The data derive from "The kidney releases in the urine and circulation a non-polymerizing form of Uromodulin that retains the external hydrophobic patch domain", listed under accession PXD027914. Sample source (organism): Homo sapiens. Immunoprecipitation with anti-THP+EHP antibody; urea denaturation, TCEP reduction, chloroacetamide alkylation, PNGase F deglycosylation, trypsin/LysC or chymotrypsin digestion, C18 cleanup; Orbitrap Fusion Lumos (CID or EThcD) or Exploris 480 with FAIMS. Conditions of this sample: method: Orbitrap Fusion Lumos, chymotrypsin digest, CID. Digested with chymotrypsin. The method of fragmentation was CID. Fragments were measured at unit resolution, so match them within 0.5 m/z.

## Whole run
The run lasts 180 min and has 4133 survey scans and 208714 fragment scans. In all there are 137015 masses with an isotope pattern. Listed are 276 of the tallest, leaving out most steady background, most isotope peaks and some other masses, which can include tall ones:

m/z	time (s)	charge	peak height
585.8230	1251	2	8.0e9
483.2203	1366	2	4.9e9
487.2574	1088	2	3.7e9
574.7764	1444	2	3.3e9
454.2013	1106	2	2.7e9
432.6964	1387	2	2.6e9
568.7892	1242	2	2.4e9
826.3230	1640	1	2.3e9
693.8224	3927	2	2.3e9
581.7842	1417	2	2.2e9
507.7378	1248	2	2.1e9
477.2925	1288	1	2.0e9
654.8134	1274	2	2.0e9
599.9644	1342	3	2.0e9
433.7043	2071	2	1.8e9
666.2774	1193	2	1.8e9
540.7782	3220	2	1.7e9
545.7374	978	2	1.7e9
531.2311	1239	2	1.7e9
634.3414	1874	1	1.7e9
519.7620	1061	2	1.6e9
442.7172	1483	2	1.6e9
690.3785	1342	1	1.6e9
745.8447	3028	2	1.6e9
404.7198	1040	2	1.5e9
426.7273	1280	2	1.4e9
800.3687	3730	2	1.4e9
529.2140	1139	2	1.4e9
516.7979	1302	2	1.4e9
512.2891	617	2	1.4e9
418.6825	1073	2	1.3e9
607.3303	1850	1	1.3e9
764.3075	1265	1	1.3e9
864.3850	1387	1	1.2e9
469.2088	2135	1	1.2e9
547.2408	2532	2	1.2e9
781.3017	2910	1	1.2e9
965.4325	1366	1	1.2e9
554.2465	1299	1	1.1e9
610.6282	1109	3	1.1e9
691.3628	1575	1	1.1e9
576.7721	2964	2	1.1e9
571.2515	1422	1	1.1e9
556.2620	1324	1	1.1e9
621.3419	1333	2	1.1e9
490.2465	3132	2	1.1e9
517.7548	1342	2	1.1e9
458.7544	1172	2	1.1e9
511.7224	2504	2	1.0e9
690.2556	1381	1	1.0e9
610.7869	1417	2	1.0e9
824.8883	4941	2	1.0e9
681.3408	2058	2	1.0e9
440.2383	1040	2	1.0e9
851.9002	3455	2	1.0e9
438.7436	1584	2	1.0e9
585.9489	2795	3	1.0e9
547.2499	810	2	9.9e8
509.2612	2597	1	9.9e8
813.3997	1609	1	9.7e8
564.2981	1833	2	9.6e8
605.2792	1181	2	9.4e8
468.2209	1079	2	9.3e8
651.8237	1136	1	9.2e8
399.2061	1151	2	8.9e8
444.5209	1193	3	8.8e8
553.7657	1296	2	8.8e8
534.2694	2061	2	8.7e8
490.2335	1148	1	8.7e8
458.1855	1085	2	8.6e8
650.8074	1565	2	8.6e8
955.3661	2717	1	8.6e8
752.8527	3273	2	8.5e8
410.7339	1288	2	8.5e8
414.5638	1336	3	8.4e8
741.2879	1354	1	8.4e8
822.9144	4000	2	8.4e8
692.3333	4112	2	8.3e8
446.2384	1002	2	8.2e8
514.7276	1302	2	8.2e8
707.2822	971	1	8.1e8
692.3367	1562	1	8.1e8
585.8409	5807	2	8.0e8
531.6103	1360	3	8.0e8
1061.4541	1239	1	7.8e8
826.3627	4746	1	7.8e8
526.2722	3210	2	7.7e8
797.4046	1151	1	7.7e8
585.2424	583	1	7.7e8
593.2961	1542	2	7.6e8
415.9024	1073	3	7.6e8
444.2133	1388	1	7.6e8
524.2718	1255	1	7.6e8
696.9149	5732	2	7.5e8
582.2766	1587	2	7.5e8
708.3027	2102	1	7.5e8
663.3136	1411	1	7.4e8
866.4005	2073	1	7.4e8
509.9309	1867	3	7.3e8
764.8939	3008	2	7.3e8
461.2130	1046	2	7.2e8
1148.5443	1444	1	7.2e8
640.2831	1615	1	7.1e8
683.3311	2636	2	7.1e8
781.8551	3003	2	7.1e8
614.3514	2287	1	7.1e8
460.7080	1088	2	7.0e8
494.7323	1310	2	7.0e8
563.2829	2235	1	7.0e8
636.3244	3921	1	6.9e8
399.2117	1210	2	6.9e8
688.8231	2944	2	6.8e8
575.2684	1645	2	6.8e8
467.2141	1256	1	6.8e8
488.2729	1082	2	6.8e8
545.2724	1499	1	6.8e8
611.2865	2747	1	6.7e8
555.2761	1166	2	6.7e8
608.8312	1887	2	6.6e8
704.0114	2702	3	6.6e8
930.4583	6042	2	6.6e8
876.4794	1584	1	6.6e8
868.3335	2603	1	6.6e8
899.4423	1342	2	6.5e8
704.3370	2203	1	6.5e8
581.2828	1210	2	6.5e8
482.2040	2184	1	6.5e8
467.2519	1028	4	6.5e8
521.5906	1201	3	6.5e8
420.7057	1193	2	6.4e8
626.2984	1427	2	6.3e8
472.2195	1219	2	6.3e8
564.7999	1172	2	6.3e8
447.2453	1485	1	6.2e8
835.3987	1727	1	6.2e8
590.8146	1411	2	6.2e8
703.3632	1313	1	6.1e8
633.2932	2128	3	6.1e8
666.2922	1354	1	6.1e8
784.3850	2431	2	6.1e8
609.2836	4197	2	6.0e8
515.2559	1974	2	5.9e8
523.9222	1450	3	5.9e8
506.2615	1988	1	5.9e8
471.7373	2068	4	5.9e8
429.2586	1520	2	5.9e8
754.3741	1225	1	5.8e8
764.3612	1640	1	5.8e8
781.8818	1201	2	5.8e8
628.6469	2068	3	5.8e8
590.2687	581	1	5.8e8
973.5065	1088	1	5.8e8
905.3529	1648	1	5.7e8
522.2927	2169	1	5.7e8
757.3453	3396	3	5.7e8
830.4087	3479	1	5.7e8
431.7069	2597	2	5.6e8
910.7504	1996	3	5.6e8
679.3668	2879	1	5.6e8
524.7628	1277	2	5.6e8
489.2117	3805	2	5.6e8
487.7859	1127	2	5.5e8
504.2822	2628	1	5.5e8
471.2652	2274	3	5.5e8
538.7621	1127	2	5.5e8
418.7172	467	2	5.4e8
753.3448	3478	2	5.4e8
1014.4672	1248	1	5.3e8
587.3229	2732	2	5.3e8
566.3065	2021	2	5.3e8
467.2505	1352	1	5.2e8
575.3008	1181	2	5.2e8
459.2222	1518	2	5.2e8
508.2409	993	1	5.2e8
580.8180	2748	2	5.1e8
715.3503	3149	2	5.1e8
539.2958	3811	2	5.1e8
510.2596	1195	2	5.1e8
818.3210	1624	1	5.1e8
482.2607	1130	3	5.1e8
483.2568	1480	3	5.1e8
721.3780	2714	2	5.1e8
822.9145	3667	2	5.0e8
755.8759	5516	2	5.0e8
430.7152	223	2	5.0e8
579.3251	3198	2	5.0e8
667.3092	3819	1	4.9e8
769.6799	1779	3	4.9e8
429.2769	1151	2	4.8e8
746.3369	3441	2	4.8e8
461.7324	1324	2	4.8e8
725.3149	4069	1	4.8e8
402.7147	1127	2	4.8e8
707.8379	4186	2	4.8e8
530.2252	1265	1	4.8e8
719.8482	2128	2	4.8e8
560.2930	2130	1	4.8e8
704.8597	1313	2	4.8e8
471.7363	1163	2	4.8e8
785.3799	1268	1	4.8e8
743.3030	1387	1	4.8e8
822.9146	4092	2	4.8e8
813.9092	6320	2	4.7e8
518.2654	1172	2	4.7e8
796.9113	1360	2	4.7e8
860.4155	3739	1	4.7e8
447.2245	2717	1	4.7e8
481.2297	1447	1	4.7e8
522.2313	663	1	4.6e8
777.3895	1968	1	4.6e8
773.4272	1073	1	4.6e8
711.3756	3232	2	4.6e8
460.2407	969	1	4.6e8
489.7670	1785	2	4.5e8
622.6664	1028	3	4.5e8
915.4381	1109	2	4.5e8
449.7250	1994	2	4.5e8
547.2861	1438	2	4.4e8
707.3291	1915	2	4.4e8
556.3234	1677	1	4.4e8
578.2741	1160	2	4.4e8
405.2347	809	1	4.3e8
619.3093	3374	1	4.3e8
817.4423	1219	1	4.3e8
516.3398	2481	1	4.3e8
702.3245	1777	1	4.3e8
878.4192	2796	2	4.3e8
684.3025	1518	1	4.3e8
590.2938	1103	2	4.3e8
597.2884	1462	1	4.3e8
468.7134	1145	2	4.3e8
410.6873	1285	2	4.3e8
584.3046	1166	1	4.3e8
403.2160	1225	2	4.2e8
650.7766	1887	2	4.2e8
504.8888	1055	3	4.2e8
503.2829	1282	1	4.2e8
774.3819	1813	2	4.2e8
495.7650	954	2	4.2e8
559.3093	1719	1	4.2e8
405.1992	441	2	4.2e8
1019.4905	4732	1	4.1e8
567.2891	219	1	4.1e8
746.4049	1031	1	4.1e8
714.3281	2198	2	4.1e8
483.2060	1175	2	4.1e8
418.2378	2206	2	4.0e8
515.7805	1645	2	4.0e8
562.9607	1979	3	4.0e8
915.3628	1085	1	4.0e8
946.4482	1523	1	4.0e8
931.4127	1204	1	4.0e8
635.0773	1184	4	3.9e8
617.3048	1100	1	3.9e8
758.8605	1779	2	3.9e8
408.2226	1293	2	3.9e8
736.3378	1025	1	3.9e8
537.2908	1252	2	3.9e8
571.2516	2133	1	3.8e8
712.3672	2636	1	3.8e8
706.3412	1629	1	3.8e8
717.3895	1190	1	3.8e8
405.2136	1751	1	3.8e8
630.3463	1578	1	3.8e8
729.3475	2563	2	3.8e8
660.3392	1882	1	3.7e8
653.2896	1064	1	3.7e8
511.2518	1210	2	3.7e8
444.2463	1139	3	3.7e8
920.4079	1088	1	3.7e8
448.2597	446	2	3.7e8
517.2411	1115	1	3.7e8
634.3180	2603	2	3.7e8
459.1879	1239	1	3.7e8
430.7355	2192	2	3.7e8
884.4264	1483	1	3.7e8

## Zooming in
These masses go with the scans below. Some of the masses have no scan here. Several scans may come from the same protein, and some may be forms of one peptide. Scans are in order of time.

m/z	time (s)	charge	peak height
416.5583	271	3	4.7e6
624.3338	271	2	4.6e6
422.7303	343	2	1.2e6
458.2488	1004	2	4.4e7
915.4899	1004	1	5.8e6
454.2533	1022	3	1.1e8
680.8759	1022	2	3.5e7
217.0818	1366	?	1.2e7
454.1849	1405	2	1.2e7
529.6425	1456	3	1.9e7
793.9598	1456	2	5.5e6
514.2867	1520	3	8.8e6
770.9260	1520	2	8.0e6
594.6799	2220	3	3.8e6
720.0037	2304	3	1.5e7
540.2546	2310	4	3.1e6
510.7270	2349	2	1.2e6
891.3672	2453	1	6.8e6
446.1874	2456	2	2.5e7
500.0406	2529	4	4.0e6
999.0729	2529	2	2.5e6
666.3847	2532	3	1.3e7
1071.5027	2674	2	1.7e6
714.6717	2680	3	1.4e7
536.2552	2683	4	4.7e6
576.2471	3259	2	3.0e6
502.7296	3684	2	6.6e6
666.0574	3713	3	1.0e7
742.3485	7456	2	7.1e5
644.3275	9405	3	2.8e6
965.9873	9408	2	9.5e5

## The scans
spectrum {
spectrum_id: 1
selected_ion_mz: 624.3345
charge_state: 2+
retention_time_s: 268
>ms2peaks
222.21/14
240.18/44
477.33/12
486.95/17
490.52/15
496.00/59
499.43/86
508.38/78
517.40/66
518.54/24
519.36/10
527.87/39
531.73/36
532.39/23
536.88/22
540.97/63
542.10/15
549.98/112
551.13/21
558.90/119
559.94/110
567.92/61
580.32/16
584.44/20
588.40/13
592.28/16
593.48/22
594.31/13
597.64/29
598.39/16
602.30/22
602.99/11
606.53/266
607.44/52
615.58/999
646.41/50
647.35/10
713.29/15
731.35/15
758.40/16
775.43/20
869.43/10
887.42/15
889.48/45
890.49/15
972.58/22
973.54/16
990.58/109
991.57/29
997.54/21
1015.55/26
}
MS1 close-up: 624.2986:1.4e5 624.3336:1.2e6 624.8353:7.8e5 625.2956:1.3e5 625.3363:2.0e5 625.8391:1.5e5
Proposed peptide: EKTNEERKTL
Probability: 99%
Other possibilities: -
Assigned peaks: 517.40 y(4) | 646.41 y(5) | 775.43 y(6) | 889.48 y(7) | 990.58 y(8) | 496.00 y(8)(2+) | 602.30 b(5) | 731.35 b(6) | 887.42 b(7) | 1015.55 b(8) | 558.90 b(9)(2+) | 972.58 y(8)-H2O | 240.18 b(2)-H2O | 584.44 b(5)-H2O | 997.54 b(8)-H2O | 549.98 b(9)-H2O(2+) | 499.43 y(4)-H2O or b(8)-H2O(2+) | 615.58 parent-H2O(2+) | 518.54 y(4)+i | 647.35 y(5)+i | 890.49 y(7)+i | 991.57 y(8)+i

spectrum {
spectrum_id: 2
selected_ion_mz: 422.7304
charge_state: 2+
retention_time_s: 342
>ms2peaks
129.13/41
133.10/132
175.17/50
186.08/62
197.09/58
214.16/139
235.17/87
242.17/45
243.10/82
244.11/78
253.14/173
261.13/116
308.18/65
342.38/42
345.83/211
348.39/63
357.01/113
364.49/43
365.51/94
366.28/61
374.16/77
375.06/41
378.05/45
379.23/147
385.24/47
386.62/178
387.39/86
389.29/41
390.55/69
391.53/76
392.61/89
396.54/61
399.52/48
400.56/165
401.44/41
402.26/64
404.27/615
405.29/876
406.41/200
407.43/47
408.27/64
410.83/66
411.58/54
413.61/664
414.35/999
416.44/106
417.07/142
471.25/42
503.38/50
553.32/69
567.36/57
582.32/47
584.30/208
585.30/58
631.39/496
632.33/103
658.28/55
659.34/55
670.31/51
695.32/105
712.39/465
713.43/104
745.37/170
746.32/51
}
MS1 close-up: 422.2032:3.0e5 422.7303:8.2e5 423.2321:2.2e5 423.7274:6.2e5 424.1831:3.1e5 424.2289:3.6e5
Proposed peptide: VNKEIQN
Probability: 98%
Other possibilities: -
Assigned peaks: 133.10 y(1) | 261.13 y(2) | 374.16 y(3) | 631.39 y(5) | 745.37 y(6) | 214.16 b(2) | 471.25 b(4) | 584.30 b(5) | 712.39 b(6) | 243.10 y(2)-H2O | 197.09 b(2)-NH3 | 567.36 b(5)-NH3 | 695.32 b(6)-NH3 | 186.08 a(2) | 413.61 parent-H2O(2+) | 585.30 b(5)+i | 632.33 y(5)+i | 713.43 b(6)+i | 746.32 y(6)+i

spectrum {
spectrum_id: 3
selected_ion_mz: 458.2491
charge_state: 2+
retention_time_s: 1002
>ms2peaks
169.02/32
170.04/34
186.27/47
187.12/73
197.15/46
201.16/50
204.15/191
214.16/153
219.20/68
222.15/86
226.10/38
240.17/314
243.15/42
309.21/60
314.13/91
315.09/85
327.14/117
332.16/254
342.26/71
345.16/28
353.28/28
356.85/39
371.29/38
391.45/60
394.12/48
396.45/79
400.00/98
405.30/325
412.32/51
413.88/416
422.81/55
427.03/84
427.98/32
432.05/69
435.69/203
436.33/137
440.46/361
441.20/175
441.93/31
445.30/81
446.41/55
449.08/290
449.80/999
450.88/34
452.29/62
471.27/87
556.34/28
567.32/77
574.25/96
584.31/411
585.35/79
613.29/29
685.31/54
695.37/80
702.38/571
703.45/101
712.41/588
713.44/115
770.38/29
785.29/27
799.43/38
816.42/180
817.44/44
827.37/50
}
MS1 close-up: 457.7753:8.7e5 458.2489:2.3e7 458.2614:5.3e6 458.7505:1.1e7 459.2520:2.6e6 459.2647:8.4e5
Compared with scan 2, the neutral mass is about 71.04 Da heavier. Recurring here: scan 2's b(2), b(4), b(5) and b(6). Shifted by that mass: that scan's y(1) to 204.15 (y(2) here), y(2) to 332.16 (y(3) here), y(3) to 445.30 (y(4) here), y(5) to 702.38 (y(6) here), y(6) to 816.42 (y(7) here).
Proposed peptide: VNKEIQNA
Probability: 99%
Other possibilities: -
Assigned peaks: 204.15 y(2) | 332.16 y(3) | 445.30 y(4) | 574.25 y(5) | 702.38 y(6) | 816.42 y(7) | 214.16 b(2) | 342.26 b(3) | 471.27 b(4) | 584.31 b(5) | 712.41 b(6) | 413.88 b(7)(2+) | 187.12 y(2)-NH3 | 685.31 y(6)-NH3 | 799.43 y(7)-NH3 | 197.15 b(2)-NH3 | 567.32 b(5)-NH3 | 695.37 b(6)-NH3 | 314.13 y(3)-H2O or a(3) | 449.08 parent-H2O(2+) | 585.35 b(5)+i | 703.45 y(6)+i | 713.44 b(6)+i | 817.44 y(7)+i

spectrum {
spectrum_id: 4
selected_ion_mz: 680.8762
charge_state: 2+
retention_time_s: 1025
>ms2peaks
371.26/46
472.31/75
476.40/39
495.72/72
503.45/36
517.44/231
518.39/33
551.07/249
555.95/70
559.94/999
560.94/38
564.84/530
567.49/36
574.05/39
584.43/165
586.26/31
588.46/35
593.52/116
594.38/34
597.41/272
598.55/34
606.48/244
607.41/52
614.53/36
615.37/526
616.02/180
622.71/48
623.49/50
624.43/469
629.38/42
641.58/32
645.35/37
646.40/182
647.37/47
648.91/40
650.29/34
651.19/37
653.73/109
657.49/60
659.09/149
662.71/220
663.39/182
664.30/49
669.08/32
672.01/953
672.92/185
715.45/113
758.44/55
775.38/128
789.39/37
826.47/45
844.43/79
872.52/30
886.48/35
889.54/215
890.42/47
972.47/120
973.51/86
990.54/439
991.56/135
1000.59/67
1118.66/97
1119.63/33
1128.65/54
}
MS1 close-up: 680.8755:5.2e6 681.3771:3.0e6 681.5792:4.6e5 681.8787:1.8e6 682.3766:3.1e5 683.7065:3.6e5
Compared with scan 1, this peptide measures about 113.08 Da heavier. The peaks in common include scan 1's y(4), y(5), y(6), y(7) and y(8). Shifted by that mass: that scan's b(5) to 715.45 (b(6) here), b(6) to 844.43 (b(7) here), b(7) to 1000.59 (b(8) here), b(8) to 1128.65 (b(9) here).
Proposed peptide: IEKTNEERKTL
Probability: 99%
Other possibilities: -
Assigned peaks: 517.44 y(4) | 646.40 y(5) | 775.38 y(6) | 889.54 y(7) | 990.54 y(8) | 1118.66 y(9) | 559.94 y(9)(2+) | 624.43 y(10)(2+) | 371.26 b(3) | 472.31 b(4) | 715.45 b(6) | 844.43 b(7) | 1000.59 b(8) | 1128.65 b(9) | 564.84 b(9)(2+) | 629.38 y(5)-NH3 | 758.44 y(6)-NH3 | 872.52 y(7)-NH3 | 551.07 y(9)-H2O(2+) | 826.47 b(7)-H2O | 615.37 b(10)(2+) or y(10)-H2O(2+) | 972.47 y(8)-H2O or a(8) | 672.01 parent-H2O(2+) | 518.39 y(4)+i | 647.37 y(5)+i | 890.42 y(7)+i | 991.56 y(8)+i | 1119.63 y(9)+i

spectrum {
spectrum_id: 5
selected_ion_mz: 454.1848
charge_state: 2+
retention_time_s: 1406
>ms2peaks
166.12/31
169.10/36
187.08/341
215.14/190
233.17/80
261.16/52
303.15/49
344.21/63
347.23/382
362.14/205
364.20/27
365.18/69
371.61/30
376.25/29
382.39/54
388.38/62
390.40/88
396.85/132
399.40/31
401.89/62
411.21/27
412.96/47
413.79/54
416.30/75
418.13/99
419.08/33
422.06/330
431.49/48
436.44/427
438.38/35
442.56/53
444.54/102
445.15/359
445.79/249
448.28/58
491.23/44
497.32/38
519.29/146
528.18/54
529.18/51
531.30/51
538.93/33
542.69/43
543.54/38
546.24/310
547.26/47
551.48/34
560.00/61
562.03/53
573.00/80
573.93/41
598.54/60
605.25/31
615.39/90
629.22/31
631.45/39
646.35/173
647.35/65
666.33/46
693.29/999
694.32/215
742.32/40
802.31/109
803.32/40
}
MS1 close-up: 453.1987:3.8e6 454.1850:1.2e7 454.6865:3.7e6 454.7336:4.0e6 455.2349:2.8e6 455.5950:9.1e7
Proposed peptide: DVM(+15.99)QDHF
Probability: 99%
Other possibilities: -
Assigned peaks: 166.12 y(1) | 303.15 y(2) | 418.13 y(3) | 546.24 y(4) | 693.29 y(5) | 347.23 y(5)(2+) | 396.85 y(6)(2+) | 215.14 b(2) | 362.14 b(3) | 605.25 b(5) | 742.32 b(6) | 528.18 y(4)-H2O | 344.21 b(3)-H2O | 187.08 a(2) | 445.15 parent-H2O(2+) | 419.08 y(3)+i | 547.26 y(4)+i | 694.32 y(5)+i

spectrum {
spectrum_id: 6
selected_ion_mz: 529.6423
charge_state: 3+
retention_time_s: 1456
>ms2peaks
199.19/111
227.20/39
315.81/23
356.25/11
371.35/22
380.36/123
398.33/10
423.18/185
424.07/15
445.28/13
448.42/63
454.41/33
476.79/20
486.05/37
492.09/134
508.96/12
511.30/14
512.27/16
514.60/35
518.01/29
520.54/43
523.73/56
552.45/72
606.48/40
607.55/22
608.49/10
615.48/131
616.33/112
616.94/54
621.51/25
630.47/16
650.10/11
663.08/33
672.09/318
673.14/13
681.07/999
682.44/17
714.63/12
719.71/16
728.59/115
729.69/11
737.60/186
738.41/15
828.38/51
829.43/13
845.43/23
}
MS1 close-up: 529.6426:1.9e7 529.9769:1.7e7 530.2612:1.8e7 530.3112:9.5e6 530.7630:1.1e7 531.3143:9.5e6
Proposed peptide: LIEKTNEERKTLL
Probability: 99%
Other possibilities: -
Assigned peaks: 315.81 y(5)(2+) | 380.36 y(6)(2+) | 552.45 y(9)(2+) | 681.07 y(11)(2+) | 454.41 y(11)(3+) | 737.60 y(12)(2+) | 492.09 y(12)(3+) | 828.38 b(7) | 621.51 b(10)(2+) | 672.09 b(11)(2+) | 371.35 y(6)-H2O(2+) | 199.19 a(2) | 728.59 b(12)(2+) or y(12)-H2O(2+) | 523.73 parent-H2O(3+) | 829.43 b(7)+i

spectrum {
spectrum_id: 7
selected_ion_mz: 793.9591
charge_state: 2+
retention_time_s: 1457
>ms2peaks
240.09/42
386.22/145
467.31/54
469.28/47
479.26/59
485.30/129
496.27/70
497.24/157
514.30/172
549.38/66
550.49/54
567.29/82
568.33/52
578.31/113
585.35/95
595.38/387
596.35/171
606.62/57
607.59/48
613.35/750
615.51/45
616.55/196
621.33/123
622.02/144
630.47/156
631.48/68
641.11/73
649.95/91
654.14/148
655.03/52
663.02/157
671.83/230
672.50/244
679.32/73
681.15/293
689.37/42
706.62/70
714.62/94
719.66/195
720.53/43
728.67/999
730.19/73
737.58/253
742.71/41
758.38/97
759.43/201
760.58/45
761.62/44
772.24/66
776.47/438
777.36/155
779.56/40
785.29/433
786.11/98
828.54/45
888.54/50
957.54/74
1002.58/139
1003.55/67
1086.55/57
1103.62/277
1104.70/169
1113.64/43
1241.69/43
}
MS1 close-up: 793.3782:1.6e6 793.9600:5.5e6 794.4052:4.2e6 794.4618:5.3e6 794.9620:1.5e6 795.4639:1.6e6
Same neutral mass as scan 6, in a different charge state and at about the same time. The peaks in common include that scan's b(7), b(10)(2+), y(11)(2+) and y(12)(2+).
Proposed peptide: LIEKTNEERKTLL
Probability: 99%
Other possibilities: -
Assigned peaks: 630.47 y(5) | 759.43 y(6) | 888.54 y(7) | 1002.58 y(8) | 1103.62 y(9) | 616.55 y(10)(2+) | 681.15 y(11)(2+) | 737.58 y(12)(2+) | 585.35 b(5) | 828.54 b(7) | 957.54 b(8) | 1113.64 b(9) | 1241.69 b(10) | 621.33 b(10)(2+) | 613.35 y(5)-NH3 | 1086.55 y(9)-NH3 | 467.31 b(4)-NH3 | 567.29 b(5)-H2O | 671.83 b(11)(2+) or y(11)-H2O(2+) | 728.67 b(12)(2+) or y(12)-H2O(2+) | 785.29 parent-H2O(2+) | 631.48 y(5)+i | 760.58 y(6)+i | 1003.55 y(8)+i | 1104.70 y(9)+i

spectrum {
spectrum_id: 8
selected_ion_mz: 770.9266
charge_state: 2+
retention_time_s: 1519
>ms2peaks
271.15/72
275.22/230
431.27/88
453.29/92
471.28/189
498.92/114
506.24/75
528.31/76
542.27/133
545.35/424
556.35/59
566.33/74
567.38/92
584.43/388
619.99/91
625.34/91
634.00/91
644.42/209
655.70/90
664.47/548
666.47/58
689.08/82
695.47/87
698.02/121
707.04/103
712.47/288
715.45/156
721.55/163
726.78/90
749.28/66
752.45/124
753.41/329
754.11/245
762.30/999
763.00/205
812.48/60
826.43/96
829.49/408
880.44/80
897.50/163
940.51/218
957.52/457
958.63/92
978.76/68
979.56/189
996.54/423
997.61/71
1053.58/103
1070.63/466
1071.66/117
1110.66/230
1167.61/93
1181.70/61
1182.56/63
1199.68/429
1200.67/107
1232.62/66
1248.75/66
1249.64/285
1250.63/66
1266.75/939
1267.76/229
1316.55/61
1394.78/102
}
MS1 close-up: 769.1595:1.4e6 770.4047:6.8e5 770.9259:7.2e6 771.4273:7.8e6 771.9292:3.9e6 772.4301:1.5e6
Relative to scan 3, this peptide measures about 625.36 Da heavier. The peaks in common include that scan's b(4), b(5) and b(6). Moved by the same mass: that scan's y(2) to 829.49 (y(8) here), y(3) to 957.52 (y(9) here), y(4) to 1070.63 (y(10) here), y(5) to 1199.68 (y(11) here).
Proposed peptide: VNKEIQNAVNGVKQ
Probability: 99%
Other possibilities: -
Assigned peaks: 275.22 y(2) | 431.27 y(4) | 545.35 y(5) | 644.42 y(6) | 715.45 y(7) | 829.49 y(8) | 957.52 y(9) | 1070.63 y(10) | 1199.68 y(11) | 664.47 y(12)(2+) | 721.55 y(13)(2+) | 471.28 b(4) | 584.43 b(5) | 712.47 b(6) | 826.43 b(7) | 897.50 b(8) | 996.54 b(9) | 498.92 b(9)(2+) | 1110.66 b(10) | 1167.61 b(11) | 1266.75 b(12) | 634.00 b(12)(2+) | 1394.78 b(13) | 698.02 b(13)(2+) | 528.31 y(5)-NH3 | 812.48 y(8)-NH3 | 940.51 y(9)-NH3 | 1053.58 y(10)-NH3 | 1181.70 y(11)-H2O | 1182.56 y(11)-NH3 | 453.29 b(4)-H2O | 566.33 b(5)-H2O | 567.38 b(5)-NH3 | 695.47 b(6)-NH3 | 880.44 b(8)-NH3 | 979.56 b(9)-NH3 | 1248.75 b(12)-H2O | 1249.64 b(12)-NH3 | 556.35 a(5) | 762.30 parent-H2O(2+) | 958.63 y(9)+i | 997.61 b(9)+i | 1071.66 y(10)+i | 1200.67 y(11)+i | 1250.63 b(12)-NH3+i | 1267.76 b(12)+i

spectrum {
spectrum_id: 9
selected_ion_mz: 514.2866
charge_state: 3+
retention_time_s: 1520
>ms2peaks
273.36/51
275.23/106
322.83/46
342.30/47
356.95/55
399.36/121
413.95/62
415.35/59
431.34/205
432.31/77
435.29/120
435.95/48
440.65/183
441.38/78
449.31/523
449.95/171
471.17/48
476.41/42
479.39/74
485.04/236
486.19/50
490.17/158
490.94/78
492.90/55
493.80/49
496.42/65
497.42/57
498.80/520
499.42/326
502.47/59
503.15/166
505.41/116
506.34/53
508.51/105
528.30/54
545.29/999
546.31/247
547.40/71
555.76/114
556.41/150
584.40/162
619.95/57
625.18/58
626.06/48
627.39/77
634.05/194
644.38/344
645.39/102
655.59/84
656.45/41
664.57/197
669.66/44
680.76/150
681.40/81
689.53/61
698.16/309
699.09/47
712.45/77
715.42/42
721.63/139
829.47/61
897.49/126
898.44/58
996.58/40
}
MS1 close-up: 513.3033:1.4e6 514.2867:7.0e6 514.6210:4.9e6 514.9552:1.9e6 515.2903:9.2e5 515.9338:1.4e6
The same neutral mass as scan 8, in a different charge state and at about the same time. Recurring here: that scan's y(2), y(4), y(5), y(6), y(7), y(8), y(12)(2+) and y(13)(2+).
Proposed peptide: VNKEIQNAVNGVKQ
Probability: 99%
Other possibilities: -
Assigned peaks: 275.23 y(2) | 431.34 y(4) | 545.29 y(5) | 644.38 y(6) | 715.42 y(7) | 829.47 y(8) | 415.35 y(8)(2+) | 479.39 y(9)(2+) | 664.57 y(12)(2+) | 721.63 y(13)(2+) | 342.30 b(3) | 584.40 b(5) | 712.45 b(6) | 413.95 b(7)(2+) | 897.49 b(8) | 449.31 b(8)(2+) | 996.58 b(9) | 498.80 b(9)(2+) | 555.76 b(10)(2+) | 634.05 b(12)(2+) | 698.16 b(13)(2+) | 528.30 y(5)-NH3 | 627.39 y(6)-NH3 | 655.59 y(12)-H2O(2+) | 508.51 parent-H2O(3+) | 432.31 y(4)+i | 546.31 y(5)+i | 645.39 y(6)+i | 898.44 b(8)+i

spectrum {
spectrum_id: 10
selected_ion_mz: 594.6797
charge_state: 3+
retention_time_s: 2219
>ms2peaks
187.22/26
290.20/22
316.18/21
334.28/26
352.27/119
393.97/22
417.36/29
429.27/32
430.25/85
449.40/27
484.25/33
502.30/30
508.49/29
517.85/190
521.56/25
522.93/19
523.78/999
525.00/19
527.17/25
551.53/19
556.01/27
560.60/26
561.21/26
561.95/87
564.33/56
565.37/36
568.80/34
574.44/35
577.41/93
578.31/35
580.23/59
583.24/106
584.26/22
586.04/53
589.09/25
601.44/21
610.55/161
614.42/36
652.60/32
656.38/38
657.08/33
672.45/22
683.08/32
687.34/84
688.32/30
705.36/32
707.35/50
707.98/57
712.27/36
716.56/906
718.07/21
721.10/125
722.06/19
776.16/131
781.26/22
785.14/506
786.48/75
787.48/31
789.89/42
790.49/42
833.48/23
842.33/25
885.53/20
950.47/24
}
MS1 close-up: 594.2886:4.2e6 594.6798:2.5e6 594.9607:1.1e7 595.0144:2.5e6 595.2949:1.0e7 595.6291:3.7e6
Compared with scan 8, this peptide measures about 241.18 Da heavier. Shifted by that mass, divided by the ion's charge: scan 8's y(4) to 672.45 (y(6) here), y(5) to 786.48 (y(7) here), y(6) to 885.53 (y(8) here), y(12)(2+) to 785.14 (y(14)(2+) here).
Proposed peptide: VNKEIQNAVNGVKQIK
Probability: 99%
Other possibilities: -
Assigned peaks: 672.45 y(6) | 786.48 y(7) | 885.53 y(8) | 656.38 y(12)(2+) | 721.10 y(13)(2+) | 785.14 y(14)(2+) | 523.78 y(14)(3+) | 561.95 y(15)(3+) | 449.40 b(8)(2+) | 776.16 y(14)-H2O(2+) | 517.85 y(14)-H2O(3+) | 787.48 y(7)+i

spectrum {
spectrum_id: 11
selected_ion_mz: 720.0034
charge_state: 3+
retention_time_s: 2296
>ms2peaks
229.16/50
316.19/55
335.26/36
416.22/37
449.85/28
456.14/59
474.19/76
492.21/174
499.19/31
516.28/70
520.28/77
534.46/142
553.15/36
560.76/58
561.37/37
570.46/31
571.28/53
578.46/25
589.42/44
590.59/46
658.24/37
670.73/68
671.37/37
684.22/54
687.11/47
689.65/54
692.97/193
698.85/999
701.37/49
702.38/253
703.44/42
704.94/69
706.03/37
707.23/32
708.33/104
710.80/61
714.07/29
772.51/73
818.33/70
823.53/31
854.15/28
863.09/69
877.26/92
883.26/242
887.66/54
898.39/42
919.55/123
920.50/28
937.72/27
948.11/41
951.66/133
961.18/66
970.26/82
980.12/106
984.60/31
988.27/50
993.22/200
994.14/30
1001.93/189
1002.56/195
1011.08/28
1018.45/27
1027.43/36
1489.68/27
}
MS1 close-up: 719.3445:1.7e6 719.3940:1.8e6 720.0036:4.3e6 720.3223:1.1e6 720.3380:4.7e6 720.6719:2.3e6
Proposed peptide: M(+15.99)NGDRIDSLLENDRQQTH
Probability: 99%
Other possibilities: -
Assigned peaks: 335.26 y(5)(2+) | 898.39 y(7) | 449.85 y(7)(2+) | 1027.43 y(8) | 863.09 y(14)(2+) | 818.33 b(7) | 1018.45 b(9) | 1489.68 b(13) | 823.53 b(14)(2+) | 887.66 b(15)(2+) | 951.66 b(16)(2+) | 1001.93 b(17)(2+) | 416.22 b(4)-H2O | 993.22 b(17)-H2O(2+) | 877.26 a(8)

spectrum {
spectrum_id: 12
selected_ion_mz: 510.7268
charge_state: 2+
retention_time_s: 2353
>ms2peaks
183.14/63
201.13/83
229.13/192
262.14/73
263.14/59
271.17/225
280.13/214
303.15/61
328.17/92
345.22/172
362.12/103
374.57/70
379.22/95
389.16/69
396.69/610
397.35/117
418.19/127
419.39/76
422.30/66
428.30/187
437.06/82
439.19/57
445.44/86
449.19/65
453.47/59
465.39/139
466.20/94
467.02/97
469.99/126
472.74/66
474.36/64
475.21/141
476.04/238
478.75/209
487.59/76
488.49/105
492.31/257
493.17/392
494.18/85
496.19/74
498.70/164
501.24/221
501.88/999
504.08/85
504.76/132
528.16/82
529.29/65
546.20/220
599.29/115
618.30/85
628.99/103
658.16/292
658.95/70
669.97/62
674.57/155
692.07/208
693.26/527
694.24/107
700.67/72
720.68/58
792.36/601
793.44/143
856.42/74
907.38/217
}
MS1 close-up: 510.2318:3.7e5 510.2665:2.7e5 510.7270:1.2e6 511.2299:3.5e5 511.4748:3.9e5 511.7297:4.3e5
Against scan 5, this peptide measures about 113.08 Da heavier. Recurring here: scan 5's y(2), y(3), y(4), y(5) and y(6)(2+). Shifted by that mass: scan 5's b(2) to 328.17 (b(3) here), b(3) to 475.21 (b(4) here).
Proposed peptide: LDVM(+15.99)QDHF
Probability: 99%
Other possibilities: -
Assigned peaks: 303.15 y(2) | 418.19 y(3) | 546.20 y(4) | 693.26 y(5) | 792.36 y(6) | 396.69 y(6)(2+) | 907.38 y(7) | 229.13 b(2) | 328.17 b(3) | 475.21 b(4) | 201.13 a(2) | 501.88 parent-H2O(2+) | 694.24 y(5)+i | 793.44 y(6)+i

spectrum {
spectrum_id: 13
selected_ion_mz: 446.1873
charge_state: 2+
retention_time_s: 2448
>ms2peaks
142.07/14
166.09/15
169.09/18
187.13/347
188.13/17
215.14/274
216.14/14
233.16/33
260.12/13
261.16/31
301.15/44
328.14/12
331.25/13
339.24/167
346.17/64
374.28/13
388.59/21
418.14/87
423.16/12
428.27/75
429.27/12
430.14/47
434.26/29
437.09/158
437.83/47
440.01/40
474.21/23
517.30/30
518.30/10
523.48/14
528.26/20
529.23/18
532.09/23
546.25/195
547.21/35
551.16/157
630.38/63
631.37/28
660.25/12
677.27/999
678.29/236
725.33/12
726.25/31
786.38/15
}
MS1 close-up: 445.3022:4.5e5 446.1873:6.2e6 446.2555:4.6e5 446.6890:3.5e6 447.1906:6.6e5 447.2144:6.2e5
Compared with scan 5, the neutral mass is about 16.00 Da lighter. The peaks in common include that scan's b(2), y(1), y(3) and y(4). Shifted by that mass, divided by the ion's charge: that scan's b(3) to 346.17, b(6) to 726.25, y(5) to 677.27, y(5)(2+) to 339.24, y(6)(2+) to 388.59.
Proposed peptide: DVMQDHF
Probability: 99%
Other possibilities: -
Assigned peaks: 166.09 y(1) | 418.14 y(3) | 546.25 y(4) | 677.27 y(5) | 339.24 y(5)(2+) | 388.59 y(6)(2+) | 215.14 b(2) | 346.17 b(3) | 474.21 b(4) | 726.25 b(6) | 528.26 y(4)-H2O | 187.13 a(2) | 437.09 parent-H2O(2+) | 547.21 y(4)+i | 678.29 y(5)+i

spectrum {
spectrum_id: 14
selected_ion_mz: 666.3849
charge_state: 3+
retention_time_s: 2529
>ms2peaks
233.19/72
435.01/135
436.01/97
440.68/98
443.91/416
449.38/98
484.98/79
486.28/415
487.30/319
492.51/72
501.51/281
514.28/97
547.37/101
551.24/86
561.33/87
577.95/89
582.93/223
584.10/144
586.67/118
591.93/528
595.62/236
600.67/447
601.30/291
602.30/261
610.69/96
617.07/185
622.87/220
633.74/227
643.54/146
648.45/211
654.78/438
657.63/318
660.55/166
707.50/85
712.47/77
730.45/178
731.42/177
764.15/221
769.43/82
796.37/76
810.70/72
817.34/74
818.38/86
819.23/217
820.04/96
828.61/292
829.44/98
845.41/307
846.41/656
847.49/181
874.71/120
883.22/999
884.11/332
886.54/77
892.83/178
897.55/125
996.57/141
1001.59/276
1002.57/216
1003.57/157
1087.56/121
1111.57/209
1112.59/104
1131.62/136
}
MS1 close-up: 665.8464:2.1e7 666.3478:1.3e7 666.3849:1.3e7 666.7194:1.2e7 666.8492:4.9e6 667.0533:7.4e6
Relative to scan 10, the neutral mass is about 215.12 Da heavier. Shared peaks include scan 10's b(8)(2+). Shifted by that mass, divided by the ion's charge: scan 10's y(7) to 1001.59 (y(9) here), y(12)(2+) to 764.15 (y(14)(2+) here), y(13)(2+) to 828.61 (y(15)(2+) here), y(14)(2+) to 892.83 (y(16)(2+) here), y(14)(3+) to 595.62 (y(16)(3+) here).
Proposed peptide: VNKEIQNAVN(+0.98)GVKQIKTL
Probability: 99%
Other possibilities: -
Assigned peaks: 233.19 y(2) | 730.45 y(6) | 886.54 y(8) | 443.91 y(8)(2+) | 1001.59 y(9) | 501.51 y(9)(2+) | 551.24 y(10)(2+) | 586.67 y(11)(2+) | 643.54 y(12)(2+) | 707.50 y(13)(2+) | 764.15 y(14)(2+) | 828.61 y(15)(2+) | 892.83 y(16)(2+) | 595.62 y(16)(3+) | 897.55 b(8) | 449.38 b(8)(2+) | 996.57 b(9) | 1111.57 b(10) | 819.23 b(15)(2+) | 883.22 b(16)(2+) | 622.87 b(17)(3+) | 492.51 y(9)-H2O(2+) | 660.55 parent-H2O(3+) | 1002.57 y(9)+i | 1112.59 b(10)+i

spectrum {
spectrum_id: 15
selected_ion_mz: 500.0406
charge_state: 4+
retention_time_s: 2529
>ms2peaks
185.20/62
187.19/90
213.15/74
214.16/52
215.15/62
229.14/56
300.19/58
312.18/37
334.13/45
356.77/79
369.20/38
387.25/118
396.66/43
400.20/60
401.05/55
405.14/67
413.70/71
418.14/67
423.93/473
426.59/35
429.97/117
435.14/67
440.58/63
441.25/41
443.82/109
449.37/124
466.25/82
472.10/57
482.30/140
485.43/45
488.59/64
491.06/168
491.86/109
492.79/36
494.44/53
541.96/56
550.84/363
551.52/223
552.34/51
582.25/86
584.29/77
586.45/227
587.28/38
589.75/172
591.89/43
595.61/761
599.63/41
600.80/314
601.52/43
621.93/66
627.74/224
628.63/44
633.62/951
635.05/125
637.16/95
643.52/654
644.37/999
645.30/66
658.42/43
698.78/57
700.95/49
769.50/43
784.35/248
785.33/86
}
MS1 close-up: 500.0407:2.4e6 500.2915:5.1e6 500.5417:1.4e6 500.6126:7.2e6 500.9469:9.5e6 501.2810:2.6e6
Same neutral mass as scan 14, at another charge and at about the same time. The peaks in common include that scan's b(8)(2+), y(8)(2+), y(10)(2+), y(11)(2+), y(12)(2+) and y(16)(3+).
Proposed peptide: VNKEIQNAVN(+0.98)GVKQIKTL
Probability: 98%
Other possibilities: -
Assigned peaks: 443.82 y(8)(2+) | 550.84 y(10)(2+) | 586.45 y(11)(2+) | 643.52 y(12)(2+) | 595.61 y(16)(3+) | 633.62 y(17)(3+) | 449.37 b(8)(2+) | 215.15 y(2)-H2O | 466.25 b(13)(3+) or y(13)-H2O(3+)

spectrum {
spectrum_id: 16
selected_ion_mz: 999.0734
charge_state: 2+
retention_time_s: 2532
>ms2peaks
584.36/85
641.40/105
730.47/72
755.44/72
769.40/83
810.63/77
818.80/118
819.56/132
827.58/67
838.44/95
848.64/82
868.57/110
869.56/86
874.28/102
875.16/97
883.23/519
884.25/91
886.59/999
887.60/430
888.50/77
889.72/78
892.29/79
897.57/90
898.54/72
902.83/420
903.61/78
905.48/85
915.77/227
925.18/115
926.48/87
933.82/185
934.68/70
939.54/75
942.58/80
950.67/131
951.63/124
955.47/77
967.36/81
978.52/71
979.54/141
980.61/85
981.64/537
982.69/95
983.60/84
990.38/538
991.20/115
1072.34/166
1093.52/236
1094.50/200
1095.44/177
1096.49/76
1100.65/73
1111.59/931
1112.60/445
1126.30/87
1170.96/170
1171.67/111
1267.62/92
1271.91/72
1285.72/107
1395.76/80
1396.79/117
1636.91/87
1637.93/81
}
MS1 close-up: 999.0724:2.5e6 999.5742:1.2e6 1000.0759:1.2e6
The same neutral mass as scan 14, at another charge and at about the same time. Shared peaks include that scan's b(8), b(10), b(16)(2+), y(6) and y(8).
Proposed peptide: VNKEIQNAVN(+0.98)GVKQIKTL
Probability: 98%
Other possibilities: -
Assigned peaks: 730.47 y(6) | 886.59 y(8) | 1100.65 y(10) | 1171.67 y(11) | 1285.72 y(12) | 584.36 b(5) | 897.57 b(8) | 1111.59 b(10) | 1267.62 b(12) | 1395.76 b(13) | 1636.91 b(15) | 883.23 b(16)(2+) | 868.57 y(8)-H2O | 1396.79 y(13)-NH3 | 978.52 b(9)-H2O | 979.54 b(9)-NH3 | 1093.52 b(10)-H2O | 990.38 parent-H2O(2+) | 887.60 y(8)+i | 980.61 b(9)-NH3+i | 1094.50 b(10)-H2O+i | 1112.60 b(10)+i | 1637.93 b(15)+i

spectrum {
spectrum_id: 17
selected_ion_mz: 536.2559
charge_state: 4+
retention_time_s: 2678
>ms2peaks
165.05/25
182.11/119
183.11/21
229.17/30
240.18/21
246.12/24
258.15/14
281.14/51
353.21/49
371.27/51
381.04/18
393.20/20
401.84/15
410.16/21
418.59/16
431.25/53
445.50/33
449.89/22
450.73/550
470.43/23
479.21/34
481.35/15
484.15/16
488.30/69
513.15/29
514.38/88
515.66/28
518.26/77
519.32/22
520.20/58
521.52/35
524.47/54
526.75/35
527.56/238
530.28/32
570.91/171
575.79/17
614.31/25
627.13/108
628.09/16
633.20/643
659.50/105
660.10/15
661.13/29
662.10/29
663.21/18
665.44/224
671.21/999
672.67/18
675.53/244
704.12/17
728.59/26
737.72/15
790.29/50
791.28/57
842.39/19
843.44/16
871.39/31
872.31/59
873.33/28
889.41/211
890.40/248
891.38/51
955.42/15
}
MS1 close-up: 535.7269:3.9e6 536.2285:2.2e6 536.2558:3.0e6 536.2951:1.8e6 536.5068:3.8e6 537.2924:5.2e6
Proposed peptide: MNGDRIDSLLENDRQQTH
Probability: 99%
Other possibilities: -
Assigned peaks: 513.15 y(4) | 514.38 y(8)(2+) | 570.91 y(9)(2+) | 633.20 y(16)(3+) | 246.12 b(2) | 889.41 b(8) | 871.39 b(8)-H2O | 872.31 b(8)-NH3 | 627.13 y(10)(2+) or y(16)-H2O(3+) | 671.21 y(11)(2+) or y(17)(3+) | 873.33 b(8)-NH3+i

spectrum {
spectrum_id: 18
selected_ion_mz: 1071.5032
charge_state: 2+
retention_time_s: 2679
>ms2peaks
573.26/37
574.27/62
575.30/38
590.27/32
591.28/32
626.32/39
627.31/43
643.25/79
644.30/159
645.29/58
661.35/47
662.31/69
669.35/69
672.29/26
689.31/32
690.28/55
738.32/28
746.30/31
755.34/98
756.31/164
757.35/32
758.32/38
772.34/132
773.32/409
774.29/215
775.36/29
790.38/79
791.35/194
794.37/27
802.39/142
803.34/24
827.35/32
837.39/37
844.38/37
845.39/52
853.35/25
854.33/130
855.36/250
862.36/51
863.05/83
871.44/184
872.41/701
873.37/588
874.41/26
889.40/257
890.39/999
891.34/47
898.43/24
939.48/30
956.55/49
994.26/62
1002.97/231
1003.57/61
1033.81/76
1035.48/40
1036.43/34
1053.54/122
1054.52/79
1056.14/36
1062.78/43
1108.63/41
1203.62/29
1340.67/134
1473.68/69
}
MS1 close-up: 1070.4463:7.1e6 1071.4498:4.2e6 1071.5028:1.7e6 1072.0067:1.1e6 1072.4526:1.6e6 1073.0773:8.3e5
Relative to scan 11, this peptide measures about 16.00 Da lighter. Shared peaks include that scan's y(7) and y(14)(2+). Moved by the same mass: scan 11's b(7) to 802.39, b(13) to 1473.68.
Proposed peptide: MNGDRIDSLLENDRQQTH
Probability: 90%
Other possibilities: -
Assigned peaks: 898.43 y(7) | 627.31 y(10)(2+) | 1340.67 y(11) | 863.05 y(14)(2+) | 574.27 b(5) | 802.39 b(7) | 889.40 b(8) | 1473.68 b(13) | 871.44 b(8)-H2O | 872.41 b(8)-NH3 | 803.34 b(7)+i

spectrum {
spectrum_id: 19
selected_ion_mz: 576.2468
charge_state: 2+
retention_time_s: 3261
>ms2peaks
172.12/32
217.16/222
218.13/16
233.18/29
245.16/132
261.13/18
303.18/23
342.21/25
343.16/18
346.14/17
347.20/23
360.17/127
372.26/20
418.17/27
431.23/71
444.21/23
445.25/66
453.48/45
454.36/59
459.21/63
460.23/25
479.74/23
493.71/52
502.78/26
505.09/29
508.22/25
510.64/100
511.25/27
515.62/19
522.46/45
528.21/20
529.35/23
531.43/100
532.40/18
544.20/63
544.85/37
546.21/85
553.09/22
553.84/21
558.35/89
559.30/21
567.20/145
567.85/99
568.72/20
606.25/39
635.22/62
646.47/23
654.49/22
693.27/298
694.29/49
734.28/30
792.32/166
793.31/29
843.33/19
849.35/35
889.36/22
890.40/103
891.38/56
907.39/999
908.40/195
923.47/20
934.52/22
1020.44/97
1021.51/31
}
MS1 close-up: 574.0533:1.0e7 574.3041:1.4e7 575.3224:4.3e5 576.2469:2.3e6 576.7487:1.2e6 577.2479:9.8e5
Compared with scan 12, the neutral mass is about 131.04 Da heavier. The peaks in common include that scan's y(2), y(3), y(4), y(5), y(6) and y(7). Shifted by that mass: scan 12's b(2) to 360.17 (b(3) here), b(3) to 459.21 (b(4) here), b(4) to 606.25 (b(5) here).
Proposed peptide: MLDVM(+15.99)QDHF
Probability: 99%
Other possibilities: -
Assigned peaks: 303.18 y(2) | 418.17 y(3) | 546.21 y(4) | 693.27 y(5) | 347.20 y(5)(2+) | 792.32 y(6) | 907.39 y(7) | 454.36 y(7)(2+) | 1020.44 y(8) | 510.64 y(8)(2+) | 245.16 b(2) | 360.17 b(3) | 459.21 b(4) | 606.25 b(5) | 734.28 b(6) | 849.35 b(7) | 528.21 y(4)-H2O | 889.36 y(7)-H2O | 890.40 y(7)-NH3 | 342.21 b(3)-H2O | 217.16 a(2) | 431.23 a(4) | 567.20 parent-H2O(2+) | 460.23 b(4)+i | 694.29 y(5)+i | 793.31 y(6)+i | 891.38 y(7)-NH3+i | 908.40 y(7)+i | 1021.51 y(8)+i

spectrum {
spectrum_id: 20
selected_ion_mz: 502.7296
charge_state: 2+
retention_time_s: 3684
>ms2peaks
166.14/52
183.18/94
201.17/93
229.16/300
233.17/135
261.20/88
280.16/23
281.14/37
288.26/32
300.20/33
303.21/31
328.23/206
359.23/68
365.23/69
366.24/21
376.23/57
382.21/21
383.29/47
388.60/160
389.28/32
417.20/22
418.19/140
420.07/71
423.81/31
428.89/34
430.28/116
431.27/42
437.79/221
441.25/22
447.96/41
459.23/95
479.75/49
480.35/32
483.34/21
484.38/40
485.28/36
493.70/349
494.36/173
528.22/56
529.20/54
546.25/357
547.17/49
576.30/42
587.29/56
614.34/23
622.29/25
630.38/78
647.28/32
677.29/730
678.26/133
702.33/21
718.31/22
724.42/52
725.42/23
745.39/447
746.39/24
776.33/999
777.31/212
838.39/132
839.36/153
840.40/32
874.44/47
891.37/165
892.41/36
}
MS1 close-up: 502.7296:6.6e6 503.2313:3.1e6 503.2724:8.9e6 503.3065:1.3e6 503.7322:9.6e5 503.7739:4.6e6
Relative to scan 12, the neutral mass is about 15.99 Da lighter. Shared peaks include scan 12's b(2), b(3), y(2), y(3) and y(4). Shifted by that mass, divided by the ion's charge: that scan's b(4) to 459.23, y(5) to 677.29, y(6) to 776.33, y(6)(2+) to 388.60, y(7) to 891.37.
Proposed peptide: LDVMQDHF
Probability: 99%
Other possibilities: -
Assigned peaks: 166.14 y(1) | 303.21 y(2) | 418.19 y(3) | 546.25 y(4) | 677.29 y(5) | 776.33 y(6) | 388.60 y(6)(2+) | 891.37 y(7) | 229.16 b(2) | 328.23 b(3) | 459.23 b(4) | 587.29 b(5) | 702.33 b(6) | 839.36 b(7) | 528.22 y(4)-H2O | 874.44 y(7)-NH3 | 441.25 b(4)-H2O | 201.17 a(2) | 300.20 a(3) | 493.70 parent-H2O(2+) | 547.17 y(4)+i | 678.26 y(5)+i | 777.31 y(6)+i | 840.40 b(7)+i | 892.41 y(7)+i

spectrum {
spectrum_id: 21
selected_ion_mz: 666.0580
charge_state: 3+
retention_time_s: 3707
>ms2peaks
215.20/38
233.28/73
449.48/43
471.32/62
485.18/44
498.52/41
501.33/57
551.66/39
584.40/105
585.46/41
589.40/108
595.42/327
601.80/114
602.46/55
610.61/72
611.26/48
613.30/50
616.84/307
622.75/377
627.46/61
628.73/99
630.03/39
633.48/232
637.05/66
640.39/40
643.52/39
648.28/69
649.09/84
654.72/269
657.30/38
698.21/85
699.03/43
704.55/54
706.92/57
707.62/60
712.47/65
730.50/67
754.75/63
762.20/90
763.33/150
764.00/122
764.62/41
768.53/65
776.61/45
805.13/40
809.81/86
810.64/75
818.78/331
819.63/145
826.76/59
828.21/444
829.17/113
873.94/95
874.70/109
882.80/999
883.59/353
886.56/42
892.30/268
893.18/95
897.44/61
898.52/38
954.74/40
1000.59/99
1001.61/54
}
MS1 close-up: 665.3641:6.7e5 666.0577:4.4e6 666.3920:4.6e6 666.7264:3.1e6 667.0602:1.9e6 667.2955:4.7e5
Relative to scan 16, the neutral mass is about 0.98 Da lighter. The peaks in common include scan 16's b(8), b(16)(2+), y(6) and y(8).
Proposed peptide: VNKEIQNAVNGVKQIKTL
Probability: 99%
Other possibilities: -
Assigned peaks: 233.28 y(2) | 602.46 y(5) | 730.50 y(6) | 886.56 y(8) | 1000.59 y(9) | 706.92 y(13)(2+) | 763.33 y(14)(2+) | 828.21 y(15)(2+) | 892.30 y(16)(2+) | 595.42 y(16)(3+) | 471.32 b(4) | 897.44 b(8) | 762.20 b(14)(2+) | 818.78 b(15)(2+) | 882.80 b(16)(2+) | 622.75 b(17)(3+) | 215.20 y(2)-H2O | 698.21 b(13)(2+) or y(13)-H2O(2+) | 873.94 b(16)-NH3(2+) or b(16)-H2O(2+) | 898.52 b(8)+i | 1001.61 y(9)+i

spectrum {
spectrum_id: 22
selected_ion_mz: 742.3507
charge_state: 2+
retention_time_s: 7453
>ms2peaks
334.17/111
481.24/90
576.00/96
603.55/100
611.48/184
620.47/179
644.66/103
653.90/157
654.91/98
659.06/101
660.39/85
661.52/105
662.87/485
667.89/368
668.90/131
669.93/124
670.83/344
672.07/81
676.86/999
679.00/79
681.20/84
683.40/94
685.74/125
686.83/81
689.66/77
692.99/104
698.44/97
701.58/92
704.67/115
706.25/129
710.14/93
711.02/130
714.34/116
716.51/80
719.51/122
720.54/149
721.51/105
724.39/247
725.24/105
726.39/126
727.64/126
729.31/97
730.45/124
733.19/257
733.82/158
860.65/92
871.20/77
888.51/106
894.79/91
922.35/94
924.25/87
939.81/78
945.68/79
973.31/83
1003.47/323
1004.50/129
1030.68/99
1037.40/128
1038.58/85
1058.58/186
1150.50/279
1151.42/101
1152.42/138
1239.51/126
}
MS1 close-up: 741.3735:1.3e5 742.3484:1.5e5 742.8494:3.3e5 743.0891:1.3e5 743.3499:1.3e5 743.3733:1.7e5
Proposed peptide: FWM(+15.99)N(+0.98)GDRIDSLL
Probability: 99%
Other possibilities: -
Assigned peaks: 716.51 y(6) | 888.51 y(8) | 1003.47 y(9) | 1150.50 y(10) | 334.17 b(2) | 481.24 b(3) | 924.25 b(7) | 1037.40 b(8) | 1152.42 b(9) | 1239.51 b(10) | 676.86 b(11)(2+) | 667.89 b(11)-H2O(2+) | 733.19 parent-H2O(2+) | 1004.50 y(9)+i | 1038.58 b(8)+i | 1151.42 y(10)+i

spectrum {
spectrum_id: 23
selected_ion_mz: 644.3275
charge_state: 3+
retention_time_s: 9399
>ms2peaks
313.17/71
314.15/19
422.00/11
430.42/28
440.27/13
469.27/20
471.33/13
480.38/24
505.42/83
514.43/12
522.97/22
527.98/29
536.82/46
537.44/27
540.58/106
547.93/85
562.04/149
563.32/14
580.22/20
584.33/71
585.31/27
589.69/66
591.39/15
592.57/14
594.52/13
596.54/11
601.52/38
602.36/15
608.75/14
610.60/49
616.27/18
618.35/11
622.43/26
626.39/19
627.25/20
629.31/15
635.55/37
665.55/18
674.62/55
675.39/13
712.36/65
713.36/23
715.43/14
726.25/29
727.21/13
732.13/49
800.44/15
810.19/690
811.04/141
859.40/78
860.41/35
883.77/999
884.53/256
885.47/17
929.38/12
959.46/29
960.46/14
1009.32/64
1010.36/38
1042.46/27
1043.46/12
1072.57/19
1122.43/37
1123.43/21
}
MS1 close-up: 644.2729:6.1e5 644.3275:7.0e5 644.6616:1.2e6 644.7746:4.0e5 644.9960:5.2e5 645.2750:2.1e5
Proposed peptide: SRASSIIDELFQDRFF
Probability: 99%
Other possibilities: -
Assigned peaks: 313.17 y(2) | 469.27 y(3) | 712.36 y(5) | 859.40 y(6) | 430.42 y(6)(2+) | 959.46 b(9) | 480.38 b(9)(2+) | 1072.57 b(10) | 536.82 b(10)(2+) | 810.19 b(14)(2+) | 540.58 b(14)(3+) | 883.77 b(15)(2+) | 713.36 y(5)+i | 860.41 y(6)+i | 960.46 b(9)+i

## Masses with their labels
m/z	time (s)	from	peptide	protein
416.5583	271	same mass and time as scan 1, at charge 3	EKTNEERKTL	CLU
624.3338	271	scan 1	EKTNEERKTL	CLU
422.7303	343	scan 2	VNKEIQN	CLU
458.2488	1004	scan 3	VNKEIQNA	CLU
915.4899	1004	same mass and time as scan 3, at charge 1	VNKEIQNA	CLU
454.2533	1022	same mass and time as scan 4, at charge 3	IEKTNEERKTL	CLU
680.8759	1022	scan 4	IEKTNEERKTL	CLU
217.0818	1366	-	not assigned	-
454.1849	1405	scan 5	DVM(+15.99)QDHF	CLU
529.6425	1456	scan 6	LIEKTNEERKTLL	CLU
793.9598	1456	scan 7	LIEKTNEERKTLL	CLU
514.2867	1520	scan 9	VNKEIQNAVNGVKQ	CLU
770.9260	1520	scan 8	VNKEIQNAVNGVKQ	CLU
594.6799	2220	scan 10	VNKEIQNAVNGVKQIK	CLU
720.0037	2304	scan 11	M(+15.99)NGDRIDSLLENDRQQTH	CLU
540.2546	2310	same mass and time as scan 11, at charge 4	M(+15.99)NGDRIDSLLENDRQQTH	CLU
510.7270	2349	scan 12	LDVM(+15.99)QDHF	CLU
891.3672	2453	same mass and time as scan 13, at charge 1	DVMQDHF	CLU
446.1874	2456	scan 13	DVMQDHF	CLU
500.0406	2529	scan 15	VNKEIQNAVN(+0.98)GVKQIKTL	CLU
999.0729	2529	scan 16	VNKEIQNAVN(+0.98)GVKQIKTL	CLU
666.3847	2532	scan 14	VNKEIQNAVN(+0.98)GVKQIKTL	CLU
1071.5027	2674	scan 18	MNGDRIDSLLENDRQQTH	CLU
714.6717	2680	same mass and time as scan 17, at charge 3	MNGDRIDSLLENDRQQTH	CLU
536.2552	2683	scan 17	MNGDRIDSLLENDRQQTH	CLU
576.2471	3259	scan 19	MLDVM(+15.99)QDHF	CLU
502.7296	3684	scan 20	LDVMQDHF	CLU
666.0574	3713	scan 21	VNKEIQNAVNGVKQIKTL	CLU
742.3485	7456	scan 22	FWM(+15.99)N(+0.98)GDRIDSLL	CLU
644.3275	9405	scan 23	SRASSIIDELFQDRFF	CLU
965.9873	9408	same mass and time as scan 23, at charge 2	SRASSIIDELFQDRFF	CLU

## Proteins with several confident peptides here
- Scans 1, 2, 3, 4, 5, 6, 7, 8, 9, 10, 11, 12, 13, 14, 15, 16, 17, 18, 19, 20, 21, 22 and 23: 14 peptides of Clusterin (CLU, P10909). These scans cover residues 42-71 and 152-196 of its 449 residues.